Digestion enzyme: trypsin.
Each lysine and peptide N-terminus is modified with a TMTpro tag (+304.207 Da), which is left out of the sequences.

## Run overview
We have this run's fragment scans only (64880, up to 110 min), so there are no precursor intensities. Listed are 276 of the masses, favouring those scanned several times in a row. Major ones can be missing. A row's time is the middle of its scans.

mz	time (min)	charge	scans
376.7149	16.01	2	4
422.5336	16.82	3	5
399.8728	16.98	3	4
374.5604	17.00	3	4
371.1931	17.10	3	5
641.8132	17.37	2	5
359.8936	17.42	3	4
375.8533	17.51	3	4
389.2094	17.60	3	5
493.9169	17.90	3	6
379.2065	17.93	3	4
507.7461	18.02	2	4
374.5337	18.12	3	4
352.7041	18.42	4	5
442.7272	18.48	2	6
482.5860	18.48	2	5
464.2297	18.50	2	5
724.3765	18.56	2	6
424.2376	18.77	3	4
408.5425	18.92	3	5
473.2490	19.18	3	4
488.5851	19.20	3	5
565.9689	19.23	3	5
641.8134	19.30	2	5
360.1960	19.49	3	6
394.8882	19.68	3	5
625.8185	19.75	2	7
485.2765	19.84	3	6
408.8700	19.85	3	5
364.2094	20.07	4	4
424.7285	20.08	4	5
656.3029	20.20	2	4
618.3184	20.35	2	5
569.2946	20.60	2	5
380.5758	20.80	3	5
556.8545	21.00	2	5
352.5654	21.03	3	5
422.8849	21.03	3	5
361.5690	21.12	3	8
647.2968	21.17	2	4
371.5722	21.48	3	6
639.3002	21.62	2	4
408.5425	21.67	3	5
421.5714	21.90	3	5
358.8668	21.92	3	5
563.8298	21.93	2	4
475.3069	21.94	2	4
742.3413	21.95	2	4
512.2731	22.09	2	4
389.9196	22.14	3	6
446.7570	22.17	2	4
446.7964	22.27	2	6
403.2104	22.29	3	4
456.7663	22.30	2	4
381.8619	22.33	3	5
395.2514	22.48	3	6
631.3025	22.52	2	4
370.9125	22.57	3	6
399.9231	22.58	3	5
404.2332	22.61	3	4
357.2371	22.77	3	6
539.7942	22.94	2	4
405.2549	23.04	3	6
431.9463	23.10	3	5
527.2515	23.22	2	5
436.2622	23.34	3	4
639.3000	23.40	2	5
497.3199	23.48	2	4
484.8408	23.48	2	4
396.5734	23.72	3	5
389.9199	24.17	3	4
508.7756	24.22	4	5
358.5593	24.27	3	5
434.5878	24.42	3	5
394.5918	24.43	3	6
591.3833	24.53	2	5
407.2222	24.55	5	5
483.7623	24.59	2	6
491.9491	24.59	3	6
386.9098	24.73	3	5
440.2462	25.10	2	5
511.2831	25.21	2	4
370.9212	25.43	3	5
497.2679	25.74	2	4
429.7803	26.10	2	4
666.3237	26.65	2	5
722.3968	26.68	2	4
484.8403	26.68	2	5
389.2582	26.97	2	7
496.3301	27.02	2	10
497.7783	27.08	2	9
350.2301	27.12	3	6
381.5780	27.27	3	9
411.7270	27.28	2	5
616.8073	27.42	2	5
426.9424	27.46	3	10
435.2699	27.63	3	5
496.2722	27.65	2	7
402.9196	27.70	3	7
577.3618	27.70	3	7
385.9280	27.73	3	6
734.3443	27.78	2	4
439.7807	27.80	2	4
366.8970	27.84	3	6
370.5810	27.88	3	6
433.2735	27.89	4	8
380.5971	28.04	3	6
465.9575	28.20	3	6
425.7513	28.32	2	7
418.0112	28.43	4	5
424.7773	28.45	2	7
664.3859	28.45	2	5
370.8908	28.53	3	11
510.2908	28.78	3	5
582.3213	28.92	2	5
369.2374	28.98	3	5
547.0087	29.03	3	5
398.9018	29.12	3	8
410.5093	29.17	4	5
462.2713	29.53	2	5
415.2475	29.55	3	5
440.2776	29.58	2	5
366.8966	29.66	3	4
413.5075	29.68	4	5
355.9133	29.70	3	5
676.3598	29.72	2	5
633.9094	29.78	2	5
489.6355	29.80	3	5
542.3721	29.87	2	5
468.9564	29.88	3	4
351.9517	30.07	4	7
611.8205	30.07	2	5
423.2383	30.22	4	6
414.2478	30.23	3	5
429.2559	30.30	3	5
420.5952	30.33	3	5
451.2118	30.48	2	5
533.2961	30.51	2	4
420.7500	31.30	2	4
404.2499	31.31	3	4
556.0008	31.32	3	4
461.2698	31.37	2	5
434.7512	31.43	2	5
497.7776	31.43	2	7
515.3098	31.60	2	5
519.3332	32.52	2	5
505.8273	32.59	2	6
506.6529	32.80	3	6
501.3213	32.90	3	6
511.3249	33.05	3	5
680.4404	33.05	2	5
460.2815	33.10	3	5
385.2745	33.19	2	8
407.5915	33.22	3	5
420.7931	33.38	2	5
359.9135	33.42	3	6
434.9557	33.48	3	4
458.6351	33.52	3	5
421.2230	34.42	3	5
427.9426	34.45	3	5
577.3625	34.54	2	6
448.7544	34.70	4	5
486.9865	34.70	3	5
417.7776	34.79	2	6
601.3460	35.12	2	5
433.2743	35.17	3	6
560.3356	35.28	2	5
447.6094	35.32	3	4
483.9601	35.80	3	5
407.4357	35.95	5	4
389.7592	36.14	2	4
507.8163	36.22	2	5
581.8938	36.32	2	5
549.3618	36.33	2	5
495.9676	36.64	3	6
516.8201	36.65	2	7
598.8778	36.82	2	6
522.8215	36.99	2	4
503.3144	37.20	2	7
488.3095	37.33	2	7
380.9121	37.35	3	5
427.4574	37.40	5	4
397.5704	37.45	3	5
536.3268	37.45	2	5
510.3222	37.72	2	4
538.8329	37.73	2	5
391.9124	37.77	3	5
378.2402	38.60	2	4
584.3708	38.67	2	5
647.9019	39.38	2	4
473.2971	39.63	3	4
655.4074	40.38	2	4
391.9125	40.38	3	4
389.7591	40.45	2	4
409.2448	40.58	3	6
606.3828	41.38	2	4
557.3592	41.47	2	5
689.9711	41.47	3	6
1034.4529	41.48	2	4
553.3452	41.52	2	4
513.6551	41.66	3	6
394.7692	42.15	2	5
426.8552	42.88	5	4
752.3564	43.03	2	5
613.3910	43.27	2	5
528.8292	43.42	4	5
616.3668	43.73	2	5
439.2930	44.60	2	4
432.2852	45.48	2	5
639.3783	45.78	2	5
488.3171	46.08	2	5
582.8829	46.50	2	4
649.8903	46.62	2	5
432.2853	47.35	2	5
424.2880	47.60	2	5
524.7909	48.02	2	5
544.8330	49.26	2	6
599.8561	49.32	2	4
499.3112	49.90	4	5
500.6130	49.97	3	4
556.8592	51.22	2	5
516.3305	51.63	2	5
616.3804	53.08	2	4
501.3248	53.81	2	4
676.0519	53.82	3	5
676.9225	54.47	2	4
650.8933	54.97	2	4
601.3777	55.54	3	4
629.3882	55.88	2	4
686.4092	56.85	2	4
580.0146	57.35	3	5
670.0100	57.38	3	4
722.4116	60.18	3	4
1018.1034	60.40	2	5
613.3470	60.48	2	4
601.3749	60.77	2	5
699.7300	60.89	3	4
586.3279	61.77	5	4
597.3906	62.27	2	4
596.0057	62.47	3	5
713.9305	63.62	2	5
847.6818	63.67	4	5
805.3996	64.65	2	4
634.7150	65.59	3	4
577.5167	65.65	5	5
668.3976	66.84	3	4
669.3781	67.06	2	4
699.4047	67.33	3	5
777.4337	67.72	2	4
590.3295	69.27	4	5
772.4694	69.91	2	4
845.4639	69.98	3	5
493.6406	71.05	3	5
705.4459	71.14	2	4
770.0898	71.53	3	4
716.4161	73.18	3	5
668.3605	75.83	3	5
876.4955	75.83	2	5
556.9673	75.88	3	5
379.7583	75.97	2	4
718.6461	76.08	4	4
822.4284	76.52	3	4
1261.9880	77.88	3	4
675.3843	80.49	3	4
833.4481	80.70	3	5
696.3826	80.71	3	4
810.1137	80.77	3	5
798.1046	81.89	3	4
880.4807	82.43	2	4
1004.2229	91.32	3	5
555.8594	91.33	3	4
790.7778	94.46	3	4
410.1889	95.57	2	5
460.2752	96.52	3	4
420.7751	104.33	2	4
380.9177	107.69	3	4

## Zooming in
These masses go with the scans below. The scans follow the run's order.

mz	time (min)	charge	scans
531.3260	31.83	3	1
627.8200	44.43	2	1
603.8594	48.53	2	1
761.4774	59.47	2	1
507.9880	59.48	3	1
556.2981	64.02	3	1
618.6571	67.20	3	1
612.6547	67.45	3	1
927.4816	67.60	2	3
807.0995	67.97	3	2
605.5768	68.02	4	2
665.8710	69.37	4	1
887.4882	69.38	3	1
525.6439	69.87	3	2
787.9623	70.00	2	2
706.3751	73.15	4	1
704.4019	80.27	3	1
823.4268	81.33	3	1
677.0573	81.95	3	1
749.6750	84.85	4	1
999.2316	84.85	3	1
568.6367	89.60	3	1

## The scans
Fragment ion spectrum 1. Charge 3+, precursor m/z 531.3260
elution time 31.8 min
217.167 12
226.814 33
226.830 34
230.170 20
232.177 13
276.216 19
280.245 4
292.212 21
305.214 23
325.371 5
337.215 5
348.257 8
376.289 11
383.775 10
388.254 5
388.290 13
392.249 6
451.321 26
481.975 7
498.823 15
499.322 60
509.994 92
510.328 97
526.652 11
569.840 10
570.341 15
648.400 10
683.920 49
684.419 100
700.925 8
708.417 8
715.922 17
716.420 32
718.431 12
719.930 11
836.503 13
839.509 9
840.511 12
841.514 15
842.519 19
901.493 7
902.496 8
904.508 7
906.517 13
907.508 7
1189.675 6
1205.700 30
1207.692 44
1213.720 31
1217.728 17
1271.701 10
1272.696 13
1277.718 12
What each peak is: no assignments
First choice: not identified

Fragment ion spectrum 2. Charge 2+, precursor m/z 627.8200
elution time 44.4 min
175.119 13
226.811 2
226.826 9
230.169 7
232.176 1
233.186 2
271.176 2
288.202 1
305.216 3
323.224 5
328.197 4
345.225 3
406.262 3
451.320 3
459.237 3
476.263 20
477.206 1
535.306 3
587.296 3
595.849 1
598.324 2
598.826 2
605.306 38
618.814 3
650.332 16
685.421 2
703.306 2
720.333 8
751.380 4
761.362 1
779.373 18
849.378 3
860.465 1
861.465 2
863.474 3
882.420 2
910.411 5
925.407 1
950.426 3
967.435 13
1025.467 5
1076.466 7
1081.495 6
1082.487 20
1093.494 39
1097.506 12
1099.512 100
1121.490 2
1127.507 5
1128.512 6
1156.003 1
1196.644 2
What each peak is: 175.119 -> y1, 271.176 -> y2-17, 288.202 -> y2, 305.216 -> intact tag, 328.197 -> y3-17, 345.225 -> y3, 406.262 -> b1, 459.237 -> y4-17, 476.263 -> y4, 535.306 -> b2, 587.296 -> y5-18, 605.306 -> y5, 618.814 -> p-18(2+), 650.332 -> b3, 703.306 -> y6-17, 720.333 -> y6, 751.380 -> a4, 761.362 -> b4-18, 779.373 -> b4, 849.378 -> y7, 882.420 -> a5, 910.411 -> b5, 967.435 -> b6
First choice: TEDEMGLR, probability 99%

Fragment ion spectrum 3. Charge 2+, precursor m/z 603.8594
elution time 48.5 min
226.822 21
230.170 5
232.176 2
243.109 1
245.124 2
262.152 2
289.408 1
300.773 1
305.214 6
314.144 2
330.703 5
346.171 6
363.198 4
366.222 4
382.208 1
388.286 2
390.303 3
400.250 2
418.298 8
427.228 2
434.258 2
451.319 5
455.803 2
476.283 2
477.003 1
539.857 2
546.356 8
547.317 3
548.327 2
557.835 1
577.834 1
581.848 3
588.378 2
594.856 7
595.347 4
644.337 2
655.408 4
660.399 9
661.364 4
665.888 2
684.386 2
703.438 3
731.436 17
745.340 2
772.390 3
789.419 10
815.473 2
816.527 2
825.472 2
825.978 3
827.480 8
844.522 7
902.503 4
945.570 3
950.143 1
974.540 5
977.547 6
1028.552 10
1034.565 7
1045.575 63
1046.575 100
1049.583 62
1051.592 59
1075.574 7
What each peak is: 245.124 -> y2-17, 262.152 -> y2, 305.214 -> intact tag, 314.144 -> internal-QNA, 346.171 -> y3-17, 363.198 -> y3, 390.303 -> a1, 418.298 -> b1, 427.228 -> internal-QNAI, 476.283 -> y4, 546.356 -> b2, 547.317 -> y5, 594.856 -> p-18(2+), 595.347 -> p-17(2+), 644.337 -> y6-17, 660.399 -> b3, 661.364 -> y6, 703.438 -> a4, 731.436 -> b4, 772.390 -> y7-17, 789.419 -> y7, 816.527 -> a5, 844.522 -> b5, 945.570 -> b6
First choice: LQNAITSR, probability 99%

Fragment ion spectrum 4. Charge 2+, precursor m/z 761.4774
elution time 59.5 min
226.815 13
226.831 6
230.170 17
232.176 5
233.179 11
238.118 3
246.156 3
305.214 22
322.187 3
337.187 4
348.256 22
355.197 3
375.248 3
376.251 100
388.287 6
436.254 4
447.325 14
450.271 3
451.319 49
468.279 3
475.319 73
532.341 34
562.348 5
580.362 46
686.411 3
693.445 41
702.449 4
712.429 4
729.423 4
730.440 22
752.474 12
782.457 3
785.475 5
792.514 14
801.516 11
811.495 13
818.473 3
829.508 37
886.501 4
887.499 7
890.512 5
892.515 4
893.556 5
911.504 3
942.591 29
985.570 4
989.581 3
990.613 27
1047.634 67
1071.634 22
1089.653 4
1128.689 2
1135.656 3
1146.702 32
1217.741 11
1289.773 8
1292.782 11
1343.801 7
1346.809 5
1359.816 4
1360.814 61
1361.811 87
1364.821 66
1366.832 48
What each peak is: 305.214 -> intact tag, 348.256 -> a1, 355.197 -> internal-VGPT, 376.251 -> b1, 447.325 -> a2, 451.319 -> y1, 475.319 -> b2, 532.341 -> b3, 562.348 -> y2-18, 580.362 -> y2, 693.445 -> y3, 702.449 -> a5, 712.429 -> b5-18, 730.440 -> b5, 752.474 -> p-18(2+), 792.514 -> y4, 801.516 -> a6, 811.495 -> b6-18, 829.508 -> b6, 893.556 -> y5, 942.591 -> b7, 990.613 -> y6, 1047.634 -> y7, 1071.634 -> b8, 1128.689 -> y8-18, 1146.702 -> y8
First choice: AVGPTVIEK, probability 99%

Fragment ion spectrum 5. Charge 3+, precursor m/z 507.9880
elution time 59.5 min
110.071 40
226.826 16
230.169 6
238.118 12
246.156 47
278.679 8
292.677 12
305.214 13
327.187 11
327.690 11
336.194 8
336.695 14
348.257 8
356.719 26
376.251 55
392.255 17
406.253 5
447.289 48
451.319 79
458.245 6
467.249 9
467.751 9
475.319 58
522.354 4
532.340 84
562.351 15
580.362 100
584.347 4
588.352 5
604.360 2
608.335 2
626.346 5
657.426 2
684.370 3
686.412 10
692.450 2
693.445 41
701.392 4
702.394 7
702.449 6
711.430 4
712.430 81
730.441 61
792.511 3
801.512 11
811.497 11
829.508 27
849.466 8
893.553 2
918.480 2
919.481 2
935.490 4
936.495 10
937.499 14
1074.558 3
Same neutral mass as scan 4, in a different charge state and at about the same time. Recurring here: that scan's b3, b5, b6, y1, y2, y3, y4 and y5.
What each peak is: 305.214 -> intact tag, 348.257 -> a1, 376.251 -> b1, 447.289 -> y5(2+), 451.319 -> y1, 475.319 -> b2, 532.340 -> b3, 562.351 -> y2-18, 580.362 -> y2, 693.445 -> y3, 702.449 -> a5, 712.430 -> b5-18, 730.441 -> b5, 792.511 -> y4, 801.512 -> a6, 811.497 -> b6-18, 829.508 -> b6, 893.553 -> y5
First choice: AVGPTVIEK, probability 99%

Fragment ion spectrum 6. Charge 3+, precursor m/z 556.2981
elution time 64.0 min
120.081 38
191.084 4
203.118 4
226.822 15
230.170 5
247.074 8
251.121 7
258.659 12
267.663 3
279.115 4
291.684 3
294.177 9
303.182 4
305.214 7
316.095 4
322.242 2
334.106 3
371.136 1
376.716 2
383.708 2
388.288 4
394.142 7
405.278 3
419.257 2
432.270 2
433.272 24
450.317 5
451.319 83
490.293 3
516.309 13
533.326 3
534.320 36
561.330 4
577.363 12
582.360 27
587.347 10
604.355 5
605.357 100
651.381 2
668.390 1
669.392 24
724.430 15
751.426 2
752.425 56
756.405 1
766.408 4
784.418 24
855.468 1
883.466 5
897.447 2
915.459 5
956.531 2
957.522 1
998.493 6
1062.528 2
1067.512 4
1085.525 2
What each peak is: 120.081 -> F immonium, 247.074 -> internal-MD, 251.121 -> internal-FM-28, 279.115 -> internal-FM, 291.684 -> y2(2+), 305.214 -> intact tag, 316.095 -> internal-MDS-18, 334.106 -> internal-MDS, 383.708 -> y4-18(2+), 394.142 -> internal-FMD, 405.278 -> a1, 433.272 -> b1, 451.319 -> y1, 516.309 -> b2-18, 534.320 -> b2, 577.363 -> a3, 582.360 -> y2, 587.347 -> b3-18, 605.357 -> b3, 651.381 -> y3-18, 669.392 -> y3, 724.430 -> a4, 752.425 -> b4, 766.408 -> y4-18, 784.418 -> y4, 855.468 -> a5, 883.466 -> b5, 897.447 -> y5-18, 915.459 -> y5, 998.493 -> b6, 1062.528 -> y6, 1067.512 -> b7-18, 1085.525 -> b7
First choice: QTAFMDSMK, probability 99%

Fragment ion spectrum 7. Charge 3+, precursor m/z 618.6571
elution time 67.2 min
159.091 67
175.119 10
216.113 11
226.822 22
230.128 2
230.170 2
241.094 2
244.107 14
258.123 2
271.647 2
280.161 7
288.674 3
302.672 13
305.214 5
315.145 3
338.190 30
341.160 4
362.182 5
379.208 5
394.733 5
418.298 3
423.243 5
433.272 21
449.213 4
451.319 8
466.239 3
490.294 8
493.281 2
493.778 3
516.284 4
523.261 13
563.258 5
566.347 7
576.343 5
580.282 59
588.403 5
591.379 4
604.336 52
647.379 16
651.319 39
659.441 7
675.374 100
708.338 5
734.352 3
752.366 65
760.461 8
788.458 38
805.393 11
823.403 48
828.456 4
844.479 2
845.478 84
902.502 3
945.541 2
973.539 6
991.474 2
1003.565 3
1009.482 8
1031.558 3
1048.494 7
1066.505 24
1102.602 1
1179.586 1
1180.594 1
What each peak is: 159.091 -> W immonium, 175.119 -> y1, 216.113 -> internal-GW-28, 230.128 -> internal-WA-28, 244.107 -> internal-GW, 258.123 -> internal-WA, 305.214 -> intact tag, 315.145 -> internal-GWA, 362.182 -> y3-17, 379.208 -> y3, 433.272 -> b1, 449.213 -> y4-17, 466.239 -> y4, 490.294 -> b2, 523.261 -> y5, 563.258 -> y6-17, 576.343 -> a3, 580.282 -> y6, 604.336 -> b3, 647.379 -> a4, 651.319 -> y7, 675.374 -> b4, 734.352 -> y8-18, 752.366 -> y8, 760.461 -> a5, 788.458 -> b5, 805.393 -> y9-18, 823.403 -> y9, 828.456 -> b6-17, 845.478 -> b6, 991.474 -> y10-18, 1003.565 -> a7, 1009.482 -> y10, 1031.558 -> b7, 1048.494 -> y11-18, 1066.505 -> y11, 1102.602 -> b8, 1179.586 -> y12, 1180.594 -> y12 M+1
First choice: QGNALGWATAGGSGFR, probability 99%

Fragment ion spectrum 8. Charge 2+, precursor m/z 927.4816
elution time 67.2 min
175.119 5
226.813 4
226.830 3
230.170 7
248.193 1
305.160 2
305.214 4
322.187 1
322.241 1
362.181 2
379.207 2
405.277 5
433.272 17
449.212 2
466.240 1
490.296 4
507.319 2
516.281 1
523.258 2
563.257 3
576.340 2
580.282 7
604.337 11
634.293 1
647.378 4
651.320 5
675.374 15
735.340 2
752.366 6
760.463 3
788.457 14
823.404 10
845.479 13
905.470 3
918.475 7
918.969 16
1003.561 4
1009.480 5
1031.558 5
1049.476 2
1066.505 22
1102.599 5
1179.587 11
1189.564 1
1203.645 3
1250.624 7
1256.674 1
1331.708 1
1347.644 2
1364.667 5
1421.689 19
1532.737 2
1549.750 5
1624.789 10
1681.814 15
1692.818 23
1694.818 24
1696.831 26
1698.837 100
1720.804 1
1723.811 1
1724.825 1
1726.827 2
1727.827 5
Same neutral mass as scan 7, in a different charge state and at about the same time. The peaks in common include that scan's y5, y6, y7, y8, y9, y10, y11 and y12.
What each peak is: 175.119 -> y1, 305.160 -> y2-17, 305.214 -> intact tag, 322.187 -> y2, 362.181 -> y3-17, 379.207 -> y3, 405.277 -> a1, 433.272 -> b1, 449.212 -> y4-17, 466.240 -> y4, 490.296 -> b2, 523.258 -> y5, 563.257 -> y6-17, 576.340 -> a3, 580.282 -> y6, 604.337 -> b3, 634.293 -> y7-17, 647.378 -> a4, 651.320 -> y7, 675.374 -> b4, 735.340 -> y8-17, 752.366 -> y8, 760.463 -> a5, 788.457 -> b5, 823.404 -> y9, 845.479 -> b6, 918.475 -> p-18(2+), 918.969 -> p-17(2+), 1003.561 -> a7, 1009.480 -> y10, 1031.558 -> b7, 1049.476 -> y11-17, 1066.505 -> y11, 1102.599 -> b8, 1179.587 -> y12, 1203.645 -> b9, 1250.624 -> y13, 1256.674 -> b10-18, 1331.708 -> b11, 1347.644 -> y14-17, 1364.667 -> y14, 1421.689 -> y15
First choice: QGNALGWATAGGSGFR, probability 99%

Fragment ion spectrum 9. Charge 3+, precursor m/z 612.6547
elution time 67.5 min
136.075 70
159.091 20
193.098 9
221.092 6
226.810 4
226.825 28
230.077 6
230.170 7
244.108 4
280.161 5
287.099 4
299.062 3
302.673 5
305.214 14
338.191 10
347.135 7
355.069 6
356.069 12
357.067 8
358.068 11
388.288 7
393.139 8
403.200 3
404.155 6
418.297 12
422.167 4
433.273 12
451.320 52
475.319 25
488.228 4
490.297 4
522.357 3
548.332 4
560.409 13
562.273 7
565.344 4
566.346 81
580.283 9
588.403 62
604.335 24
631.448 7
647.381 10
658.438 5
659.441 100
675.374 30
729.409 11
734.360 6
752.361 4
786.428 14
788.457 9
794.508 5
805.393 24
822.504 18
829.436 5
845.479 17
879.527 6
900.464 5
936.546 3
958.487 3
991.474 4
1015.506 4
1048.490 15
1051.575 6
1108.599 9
Compared with scan 8, the neutral mass is about 18.01 Da lighter. The peaks in common include scan 8's b1, b2, b3, b4, b5, b6 and y6. Moved by the same mass: that scan's y8 to 734.360, y9 to 805.393, y10 to 991.474, y11 to 1048.490.
What each peak is: 159.091 -> W immonium, 305.214 -> intact tag, 403.200 -> y9(2+), 433.273 -> b1, 490.297 -> b2, 562.273 -> y6-18, 580.283 -> y6, 604.335 -> b3, 647.381 -> a4, 675.374 -> b4, 734.360 -> y8, 788.457 -> b5, 805.393 -> y9, 845.479 -> b6, 991.474 -> y10, 1048.490 -> y11
First choice: QGNALGWAT(-18.01)AGGSGFR, probability 55%; alternatively QGNALGWATAGGS(-18.01)GFR, probability 30%; alternatively something else, probability 15%

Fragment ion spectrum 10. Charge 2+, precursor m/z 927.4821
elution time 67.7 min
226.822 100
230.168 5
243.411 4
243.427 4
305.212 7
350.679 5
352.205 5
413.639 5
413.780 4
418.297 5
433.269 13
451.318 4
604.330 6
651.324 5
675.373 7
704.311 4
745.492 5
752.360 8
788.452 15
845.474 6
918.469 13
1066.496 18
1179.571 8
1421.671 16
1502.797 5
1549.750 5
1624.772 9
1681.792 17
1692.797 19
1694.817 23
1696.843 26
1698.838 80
The same neutral mass as scan 7, at another charge and at about the same time. Shared peaks include that scan's b3, b4, b5, b6, y7, y8, y11 and y12.
What each peak is: 305.212 -> intact tag, 433.269 -> b1, 604.330 -> b3, 651.324 -> y7, 675.373 -> b4, 752.360 -> y8, 788.452 -> b5, 845.474 -> b6, 918.469 -> p-18(2+), 1066.496 -> y11, 1179.571 -> y12, 1421.671 -> y15
First choice: QGNALGWATAGGSGFR, probability 90%

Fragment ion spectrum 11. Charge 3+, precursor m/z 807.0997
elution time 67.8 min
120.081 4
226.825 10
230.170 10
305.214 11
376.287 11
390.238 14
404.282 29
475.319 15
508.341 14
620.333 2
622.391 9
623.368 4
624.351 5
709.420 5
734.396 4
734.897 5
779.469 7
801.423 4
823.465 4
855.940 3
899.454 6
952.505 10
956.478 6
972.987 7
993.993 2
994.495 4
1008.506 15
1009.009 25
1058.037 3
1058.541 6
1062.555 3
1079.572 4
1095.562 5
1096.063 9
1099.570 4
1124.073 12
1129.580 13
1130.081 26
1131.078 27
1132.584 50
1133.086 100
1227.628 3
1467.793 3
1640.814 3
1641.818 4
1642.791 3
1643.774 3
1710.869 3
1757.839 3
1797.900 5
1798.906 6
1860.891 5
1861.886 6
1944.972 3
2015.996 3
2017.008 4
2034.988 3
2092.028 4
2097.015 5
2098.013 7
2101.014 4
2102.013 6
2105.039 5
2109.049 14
What each peak is: 120.081 -> F immonium, 305.214 -> intact tag, 376.287 -> a1, 390.238 -> y4(2+), 404.282 -> b1, 475.319 -> b2, 508.341 -> y2, 622.391 -> b3, 623.368 -> y3, 709.420 -> b4, 734.396 -> y10(2+), 734.897 -> y10(2+) M+1, 779.469 -> y4, 801.423 -> p-17(3+), 823.465 -> b6, 855.940 -> y13(2+), 899.454 -> y14(2+), 952.505 -> b7, 956.478 -> b15(2+), 972.987 -> y15(2+), 1008.506 -> y16(2+), 1009.009 -> y16(2+) M+1, 1062.555 -> y7-17, 1079.572 -> y7, 1099.570 -> b8, 1227.628 -> b9, 1467.793 -> y10, 1640.814 -> b13, 1641.818 -> b13 M+1, 1710.869 -> y13, 1797.900 -> y14, 1798.906 -> y14 M+1, 1944.972 -> y15, 2015.996 -> y16, 2017.008 -> y16 M+1
First choice: VAFSGGEFQLNADRDGK, probability 99%

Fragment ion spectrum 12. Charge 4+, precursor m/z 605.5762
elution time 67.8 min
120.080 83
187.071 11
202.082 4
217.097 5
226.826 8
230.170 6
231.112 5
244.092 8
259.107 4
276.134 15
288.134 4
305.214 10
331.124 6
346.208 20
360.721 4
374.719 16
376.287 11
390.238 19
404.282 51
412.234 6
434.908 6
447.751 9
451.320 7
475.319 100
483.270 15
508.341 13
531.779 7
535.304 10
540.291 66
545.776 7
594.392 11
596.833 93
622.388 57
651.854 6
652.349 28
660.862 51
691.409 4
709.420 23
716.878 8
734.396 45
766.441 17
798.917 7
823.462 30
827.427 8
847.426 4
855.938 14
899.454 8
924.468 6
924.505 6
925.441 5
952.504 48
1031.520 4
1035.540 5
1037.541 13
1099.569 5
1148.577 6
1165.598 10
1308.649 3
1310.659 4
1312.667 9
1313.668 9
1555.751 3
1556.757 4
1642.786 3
Same neutral mass as scan 11, in a different charge state and at about the same time. Recurring here: that scan's b6, b7, b8, y2, y4(2+), y10(2+), y13(2+) and y14(2+).
What each peak is: 120.080 -> F immonium, 187.071 -> internal-GE, 202.082 -> internal-SGG, 244.092 -> internal-GGE, 276.134 -> internal-FQ, 305.214 -> intact tag, 331.124 -> internal-SGGE, 376.287 -> a1, 390.238 -> y4(2+), 404.282 -> b1, 447.751 -> y5(2+), 451.320 -> y1, 475.319 -> b2, 483.270 -> y6(2+), 508.341 -> y2, 531.779 -> y7-17(2+), 540.291 -> y7(2+), 594.392 -> a3, 596.833 -> y8(2+), 622.388 -> b3, 651.854 -> y9-18(2+), 652.349 -> y9-17(2+), 660.862 -> y9(2+), 691.409 -> b4-18, 709.420 -> b4, 734.396 -> y10(2+), 766.441 -> b5, 798.917 -> y11(2+), 823.462 -> b6, 827.427 -> y12(2+), 847.426 -> y13-17(2+), 855.938 -> y13(2+), 899.454 -> y14(2+), 924.505 -> a7, 952.504 -> b7, 1099.569 -> b8
First choice: VAFSGGEFQLNADRDGK, probability 99%

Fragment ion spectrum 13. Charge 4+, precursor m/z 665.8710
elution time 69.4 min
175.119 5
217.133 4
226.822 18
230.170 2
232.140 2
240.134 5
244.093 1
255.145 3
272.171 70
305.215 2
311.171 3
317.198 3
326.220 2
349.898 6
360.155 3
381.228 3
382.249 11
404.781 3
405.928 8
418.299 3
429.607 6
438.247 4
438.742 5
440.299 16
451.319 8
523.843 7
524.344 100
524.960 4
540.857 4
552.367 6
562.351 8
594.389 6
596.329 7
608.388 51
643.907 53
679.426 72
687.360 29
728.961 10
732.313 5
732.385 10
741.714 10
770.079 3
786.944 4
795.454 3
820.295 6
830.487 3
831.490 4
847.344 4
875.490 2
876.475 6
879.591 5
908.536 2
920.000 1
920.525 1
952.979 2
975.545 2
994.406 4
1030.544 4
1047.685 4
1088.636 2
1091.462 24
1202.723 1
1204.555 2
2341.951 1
What each peak is: 175.119 -> y1, 240.134 -> internal-AAP, 255.145 -> y2-17, 272.171 -> y2, 305.215 -> intact tag, 311.171 -> internal-AAPA, 360.155 -> internal-PFD, 404.781 -> b2(2+), 440.299 -> b3(2+), 524.344 -> b5(2+), 608.388 -> b7(2+), 643.907 -> b8(2+), 679.426 -> b9(2+), 728.961 -> b10(2+), 732.313 -> y6, 847.344 -> y7, 879.591 -> b3, 994.406 -> y8, 1047.685 -> b5, 1091.462 -> y9, 1204.555 -> y10
First choice: KAAPAPAAAVIPFDTDEDPR, probability 99%

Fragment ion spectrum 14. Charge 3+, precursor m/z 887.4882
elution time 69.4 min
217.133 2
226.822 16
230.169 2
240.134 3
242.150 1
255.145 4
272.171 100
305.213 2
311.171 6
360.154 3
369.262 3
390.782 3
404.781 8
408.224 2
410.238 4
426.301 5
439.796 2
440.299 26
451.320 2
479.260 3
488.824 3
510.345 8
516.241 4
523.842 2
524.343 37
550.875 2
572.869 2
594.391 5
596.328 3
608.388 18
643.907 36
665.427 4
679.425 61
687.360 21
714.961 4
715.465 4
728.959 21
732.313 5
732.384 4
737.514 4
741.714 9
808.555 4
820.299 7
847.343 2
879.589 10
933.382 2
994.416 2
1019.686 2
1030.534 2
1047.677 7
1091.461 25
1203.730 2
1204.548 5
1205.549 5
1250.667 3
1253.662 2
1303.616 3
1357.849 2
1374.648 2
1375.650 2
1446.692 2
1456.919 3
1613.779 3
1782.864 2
Same neutral mass as scan 13, in a different charge state and at about the same time. Recurring here: that scan's b9(2+), b10(2+), y2, y6, y7, y8, y9 and y10.
What each peak is: 240.134 -> internal-AAP, 242.150 -> internal-AAV, 255.145 -> y2-17, 272.171 -> y2, 305.213 -> intact tag, 311.171 -> internal-AAPA, 360.154 -> internal-PFD, 369.262 -> b1(2+), 404.781 -> b2(2+), 408.224 -> internal-PAPAA, 410.238 -> internal-PAAAV, 440.299 -> b3(2+), 479.260 -> internal-PAPAAA, 488.824 -> b4(2+), 516.241 -> y4, 524.343 -> b5(2+), 572.869 -> b6(2+), 608.388 -> b7(2+), 643.907 -> b8(2+), 679.425 -> b9(2+), 728.959 -> b10(2+), 732.313 -> y6, 737.514 -> b1, 808.555 -> b2, 847.343 -> y7, 879.589 -> b3, 994.416 -> y8, 1019.686 -> a5, 1047.677 -> b5, 1091.461 -> y9, 1204.548 -> y10, 1205.549 -> y10 M+1, 1303.616 -> y11, 1357.849 -> b9, 1374.648 -> y12, 1375.650 -> y12 M+1, 1456.919 -> b10, 1613.779 -> y15
First choice: KAAPAPAAAVIPFDTDEDPR, probability 99%

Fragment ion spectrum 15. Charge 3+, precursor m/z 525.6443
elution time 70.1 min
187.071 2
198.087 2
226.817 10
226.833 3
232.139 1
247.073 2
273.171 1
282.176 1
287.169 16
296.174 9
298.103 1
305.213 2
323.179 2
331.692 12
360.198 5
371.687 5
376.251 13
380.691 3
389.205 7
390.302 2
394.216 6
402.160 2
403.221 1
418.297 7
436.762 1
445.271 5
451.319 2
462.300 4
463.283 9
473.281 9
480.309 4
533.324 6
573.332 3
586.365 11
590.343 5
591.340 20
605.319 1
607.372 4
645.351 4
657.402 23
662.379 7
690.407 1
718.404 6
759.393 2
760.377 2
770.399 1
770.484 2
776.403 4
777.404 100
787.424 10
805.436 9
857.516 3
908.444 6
What each peak is: 232.139 -> y2, 305.213 -> intact tag, 360.198 -> y3, 390.302 -> a1, 418.297 -> b1, 473.281 -> y4, 533.324 -> b2, 586.365 -> y5, 590.343 -> b3, 657.402 -> y6, 690.407 -> a4, 718.404 -> b4, 770.484 -> y7, 787.424 -> b5-18, 805.436 -> b5, 857.516 -> y8
First choice: IN(+0.98)GQSIAILQGR, probability 99%

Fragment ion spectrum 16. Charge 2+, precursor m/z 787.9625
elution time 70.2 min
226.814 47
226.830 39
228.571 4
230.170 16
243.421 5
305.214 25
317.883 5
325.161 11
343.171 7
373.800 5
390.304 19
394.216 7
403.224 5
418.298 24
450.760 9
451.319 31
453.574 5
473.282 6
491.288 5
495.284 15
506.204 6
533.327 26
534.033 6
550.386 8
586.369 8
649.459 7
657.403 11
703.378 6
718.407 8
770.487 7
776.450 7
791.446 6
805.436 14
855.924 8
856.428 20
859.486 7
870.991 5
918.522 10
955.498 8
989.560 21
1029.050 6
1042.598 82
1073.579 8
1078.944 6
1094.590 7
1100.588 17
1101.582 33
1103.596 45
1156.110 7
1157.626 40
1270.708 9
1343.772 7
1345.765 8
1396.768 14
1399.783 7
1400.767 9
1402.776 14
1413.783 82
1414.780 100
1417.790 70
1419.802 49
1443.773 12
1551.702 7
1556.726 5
The same neutral mass as scan 15, at another charge and at about the same time. Shared peaks include that scan's b1, b2, b4, b5, y4, y5, y6 and y7.
What each peak is: 305.214 -> intact tag, 343.171 -> y3-17, 390.304 -> a1, 418.298 -> b1, 473.282 -> y4, 533.327 -> b2, 586.369 -> y5, 657.403 -> y6, 718.407 -> b4, 770.487 -> y7, 805.436 -> b5, 918.522 -> b6, 989.560 -> b7, 1042.598 -> y10, 1157.626 -> y11, 1343.772 -> b10
First choice: IN(+0.98)GQSIAILQGR, probability 99%

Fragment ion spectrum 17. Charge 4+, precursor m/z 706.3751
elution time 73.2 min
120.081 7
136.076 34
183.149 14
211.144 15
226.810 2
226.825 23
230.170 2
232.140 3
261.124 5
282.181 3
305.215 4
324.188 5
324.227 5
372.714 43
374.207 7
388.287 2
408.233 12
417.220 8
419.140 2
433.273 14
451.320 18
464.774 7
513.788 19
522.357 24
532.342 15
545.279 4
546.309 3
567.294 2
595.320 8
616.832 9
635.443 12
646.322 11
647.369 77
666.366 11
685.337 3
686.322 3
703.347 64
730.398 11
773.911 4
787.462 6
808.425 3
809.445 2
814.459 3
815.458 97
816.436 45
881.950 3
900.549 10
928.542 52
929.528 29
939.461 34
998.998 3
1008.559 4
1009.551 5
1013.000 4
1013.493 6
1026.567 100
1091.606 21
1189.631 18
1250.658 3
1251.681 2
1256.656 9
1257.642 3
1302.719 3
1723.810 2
What each peak is: 120.081 -> F immonium, 136.076 -> Y immonium, 305.215 -> intact tag, 419.140 -> internal-SSED, 451.320 -> y1, 464.774 -> y5-17(2+), 522.357 -> y2, 567.294 -> b7(2+), 595.320 -> y7(2+), 616.832 -> b8(2+), 635.443 -> y3, 666.366 -> b9(2+), 730.398 -> b10(2+), 773.911 -> b11(2+), 808.425 -> b12-18(2+), 881.950 -> b13(2+), 928.542 -> y5-17, 939.461 -> b14(2+), 1013.000 -> b15(2+), 1013.493 -> b15(2+) M+1
First choice: ANQMRPMVVQSSEDFYLAK, probability 99%

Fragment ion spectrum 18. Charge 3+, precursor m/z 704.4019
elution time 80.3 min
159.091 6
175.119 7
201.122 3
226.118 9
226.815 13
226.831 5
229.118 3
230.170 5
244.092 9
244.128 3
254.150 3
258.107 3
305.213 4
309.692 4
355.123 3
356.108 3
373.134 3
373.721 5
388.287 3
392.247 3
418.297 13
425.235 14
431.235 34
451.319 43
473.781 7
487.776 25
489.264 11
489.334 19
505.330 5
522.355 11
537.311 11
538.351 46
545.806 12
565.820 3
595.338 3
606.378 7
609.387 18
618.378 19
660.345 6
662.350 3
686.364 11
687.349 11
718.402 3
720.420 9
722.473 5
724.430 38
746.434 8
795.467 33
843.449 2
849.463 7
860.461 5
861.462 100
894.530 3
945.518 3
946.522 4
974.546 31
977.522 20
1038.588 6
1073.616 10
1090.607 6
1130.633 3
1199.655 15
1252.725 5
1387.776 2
What each peak is: 159.091 -> W immonium, 201.122 -> internal-DI-28, 226.118 -> internal-VGS-18, 229.118 -> internal-DI, 244.092 -> internal-QD, 244.128 -> internal-VGS, 258.107 -> internal-EQ, 305.213 -> intact tag, 355.123 -> internal-EQD-18, 373.134 -> internal-EQD, 418.297 -> b1, 451.319 -> y1, 489.334 -> b2, 538.351 -> y2, 618.378 -> b3, 724.430 -> y3, 746.434 -> b4, 795.467 -> y4, 843.449 -> b5-18, 861.462 -> b5, 894.530 -> y5, 974.546 -> b6, 1038.588 -> y7, 1073.616 -> b7, 1130.633 -> b8, 1199.655 -> b9-18, 1387.776 -> b11
First choice: LAEQDIVGSVAWSK, probability 99%

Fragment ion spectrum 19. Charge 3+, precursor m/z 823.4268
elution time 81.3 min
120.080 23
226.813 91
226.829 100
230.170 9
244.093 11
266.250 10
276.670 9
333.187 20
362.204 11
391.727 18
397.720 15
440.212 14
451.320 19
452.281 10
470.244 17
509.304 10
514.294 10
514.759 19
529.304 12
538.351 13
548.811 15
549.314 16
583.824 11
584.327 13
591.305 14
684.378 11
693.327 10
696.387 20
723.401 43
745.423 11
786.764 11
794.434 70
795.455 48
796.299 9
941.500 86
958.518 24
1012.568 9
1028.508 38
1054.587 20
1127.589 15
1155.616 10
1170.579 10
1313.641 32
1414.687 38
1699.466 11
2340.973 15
What each peak is: 120.080 -> F immonium, 333.187 -> y3, 362.204 -> internal-FIT, 397.720 -> y7-18(2+), 452.281 -> b1, 470.244 -> y4, 509.304 -> b2, 514.759 -> y9(2+), 684.378 -> y6, 723.401 -> b4, 794.434 -> b5, 941.500 -> b6, 1028.508 -> y9, 1054.587 -> b7, 1313.641 -> y12, 1414.687 -> y13
First choice: FGVDAFITGEVSEQTIHSAR, probability 99%

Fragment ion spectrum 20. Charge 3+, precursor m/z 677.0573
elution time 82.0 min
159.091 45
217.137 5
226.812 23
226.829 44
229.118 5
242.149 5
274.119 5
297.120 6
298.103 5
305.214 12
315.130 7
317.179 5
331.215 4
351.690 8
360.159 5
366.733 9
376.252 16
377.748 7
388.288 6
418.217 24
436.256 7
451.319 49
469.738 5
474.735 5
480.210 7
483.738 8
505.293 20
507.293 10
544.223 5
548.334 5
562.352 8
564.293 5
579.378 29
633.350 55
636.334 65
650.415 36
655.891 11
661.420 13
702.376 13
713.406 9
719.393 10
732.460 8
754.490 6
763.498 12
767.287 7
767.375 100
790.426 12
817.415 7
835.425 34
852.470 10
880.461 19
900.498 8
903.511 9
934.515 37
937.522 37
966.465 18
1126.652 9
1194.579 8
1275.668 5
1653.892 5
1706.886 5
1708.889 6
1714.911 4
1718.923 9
What each peak is: 305.214 -> intact tag, 376.252 -> b1, 377.748 -> y3(2+), 655.891 -> y9(2+), 713.406 -> y10(2+), 719.393 -> b4, 754.490 -> y3, 790.426 -> b5, 903.511 -> b6, 1126.652 -> y7, 1275.668 -> b10
First choice: ALDDAIASVDKFR, probability 90%

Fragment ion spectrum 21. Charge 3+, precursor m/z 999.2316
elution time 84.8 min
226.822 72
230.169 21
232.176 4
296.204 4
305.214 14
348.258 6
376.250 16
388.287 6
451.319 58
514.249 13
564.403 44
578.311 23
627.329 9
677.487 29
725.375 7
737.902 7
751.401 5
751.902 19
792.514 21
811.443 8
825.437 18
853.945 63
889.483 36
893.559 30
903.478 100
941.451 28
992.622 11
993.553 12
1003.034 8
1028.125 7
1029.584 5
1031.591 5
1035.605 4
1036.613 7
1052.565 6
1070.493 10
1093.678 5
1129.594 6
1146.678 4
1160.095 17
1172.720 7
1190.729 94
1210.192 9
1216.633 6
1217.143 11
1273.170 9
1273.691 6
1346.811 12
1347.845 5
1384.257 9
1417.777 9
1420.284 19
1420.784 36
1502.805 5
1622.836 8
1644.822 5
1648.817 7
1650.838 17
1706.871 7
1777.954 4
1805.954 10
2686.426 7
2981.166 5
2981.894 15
What each peak is: 305.214 -> intact tag, 348.258 -> a1, 376.250 -> b1, 451.319 -> y1, 514.249 -> internal-PTVTD, 564.403 -> y2, 578.311 -> b3, 627.329 -> internal-PTVTDI, 677.487 -> y3, 725.375 -> b4, 751.902 -> b8(2+), 792.514 -> y4, 825.437 -> b9(2+), 853.945 -> b10(2+), 893.559 -> y5, 903.478 -> b11(2+), 941.451 -> b6, 992.622 -> y6, 993.553 -> p-17(3+), 1028.125 -> y13(2+), 1070.493 -> b7, 1093.678 -> y7, 1160.095 -> b16(2+), 1172.720 -> y8-18, 1190.729 -> y8, 1216.633 -> b17(2+), 1217.143 -> b17(2+) M+1, 1273.170 -> b18(2+), 1346.811 -> y10, 1502.805 -> b8, 1706.871 -> b10, 1777.954 -> a11, 1805.954 -> b11
First choice: ASDFTDEKFGVPTVTDIIK, probability 99%

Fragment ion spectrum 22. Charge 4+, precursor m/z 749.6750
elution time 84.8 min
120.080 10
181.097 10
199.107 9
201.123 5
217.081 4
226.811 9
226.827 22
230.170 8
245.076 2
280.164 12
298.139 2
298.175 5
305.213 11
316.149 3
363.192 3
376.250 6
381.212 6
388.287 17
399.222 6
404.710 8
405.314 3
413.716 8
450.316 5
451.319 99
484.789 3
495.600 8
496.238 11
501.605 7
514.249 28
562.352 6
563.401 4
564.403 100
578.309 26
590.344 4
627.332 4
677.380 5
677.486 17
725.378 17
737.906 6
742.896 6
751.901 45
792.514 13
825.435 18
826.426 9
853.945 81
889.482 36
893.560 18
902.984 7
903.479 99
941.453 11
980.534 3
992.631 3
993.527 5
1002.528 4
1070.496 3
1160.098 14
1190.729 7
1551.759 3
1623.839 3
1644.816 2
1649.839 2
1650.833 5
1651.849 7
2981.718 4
The same neutral mass as scan 21, in a different charge state and at about the same time. Recurring here: that scan's b16(2+), y1, y2, y3, y4, y5, y6 and y8.
What each peak is: 120.080 -> F immonium, 181.097 -> internal-PT-18, 199.107 -> internal-PT, 201.123 -> internal-TV, 217.081 -> internal-TD, 245.076 -> internal-DE, 280.164 -> internal-VPT-18, 298.139 -> internal-VTD-18, 298.175 -> internal-VPT, 305.213 -> intact tag, 316.149 -> internal-VTD, 376.250 -> b1, 399.222 -> internal-PTVT, 451.319 -> y1, 514.249 -> internal-PTVTD, 562.352 -> internal-EK, 564.403 -> y2, 578.309 -> b3, 627.332 -> internal-PTVTDI, 677.380 -> internal-DEK, 677.486 -> y3, 725.378 -> b4, 742.896 -> b8-18(2+), 751.901 -> b8(2+), 792.514 -> y4, 825.435 -> b9(2+), 826.426 -> b5, 853.945 -> b10(2+), 893.560 -> y5, 903.479 -> b11(2+), 941.453 -> b6, 992.631 -> y6, 993.527 -> b13-18(2+), 1002.528 -> b13(2+), 1070.496 -> b7, 1160.098 -> b16(2+), 1190.729 -> y8
First choice: ASDFTDEKFGVPTVTDIIK, probability 99%

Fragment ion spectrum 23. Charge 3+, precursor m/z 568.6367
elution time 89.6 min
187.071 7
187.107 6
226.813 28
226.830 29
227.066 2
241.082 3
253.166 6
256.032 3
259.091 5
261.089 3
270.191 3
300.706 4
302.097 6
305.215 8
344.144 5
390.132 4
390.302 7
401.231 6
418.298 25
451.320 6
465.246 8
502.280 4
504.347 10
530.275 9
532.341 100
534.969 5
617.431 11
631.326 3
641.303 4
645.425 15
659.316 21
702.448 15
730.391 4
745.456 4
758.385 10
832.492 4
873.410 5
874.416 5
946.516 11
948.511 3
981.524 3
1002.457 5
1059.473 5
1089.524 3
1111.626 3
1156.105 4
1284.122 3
What each peak is: no assignments
First choice: no peptide assigned

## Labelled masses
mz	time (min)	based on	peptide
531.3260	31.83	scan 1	no label
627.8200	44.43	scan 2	TEDEMGLR
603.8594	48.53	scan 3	LQNAITSR
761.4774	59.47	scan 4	AVGPTVIEK
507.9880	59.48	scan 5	AVGPTVIEK
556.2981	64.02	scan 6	QTAFMDSMK
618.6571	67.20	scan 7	QGNALGWATAGGSGFR
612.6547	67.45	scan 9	QGNALGWAT(-18.01)AGGSGFR (site uncertain)
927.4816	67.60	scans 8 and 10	QGNALGWATAGGSGFR
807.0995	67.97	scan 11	VAFSGGEFQLNADRDGK
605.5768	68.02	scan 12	VAFSGGEFQLNADRDGK
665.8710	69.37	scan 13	KAAPAPAAAVIPFDTDEDPR
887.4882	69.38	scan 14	KAAPAPAAAVIPFDTDEDPR
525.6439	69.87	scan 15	IN(+0.98)GQSIAILQGR
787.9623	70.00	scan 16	IN(+0.98)GQSIAILQGR
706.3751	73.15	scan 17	ANQMRPMVVQSSEDFYLAK
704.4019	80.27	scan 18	LAEQDIVGSVAWSK
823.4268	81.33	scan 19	FGVDAFITGEVSEQTIHSAR
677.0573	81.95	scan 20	ALDDAIASVDKFR
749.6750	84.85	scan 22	ASDFTDEKFGVPTVTDIIK
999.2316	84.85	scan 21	ASDFTDEKFGVPTVTDIIK
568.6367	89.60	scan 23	no label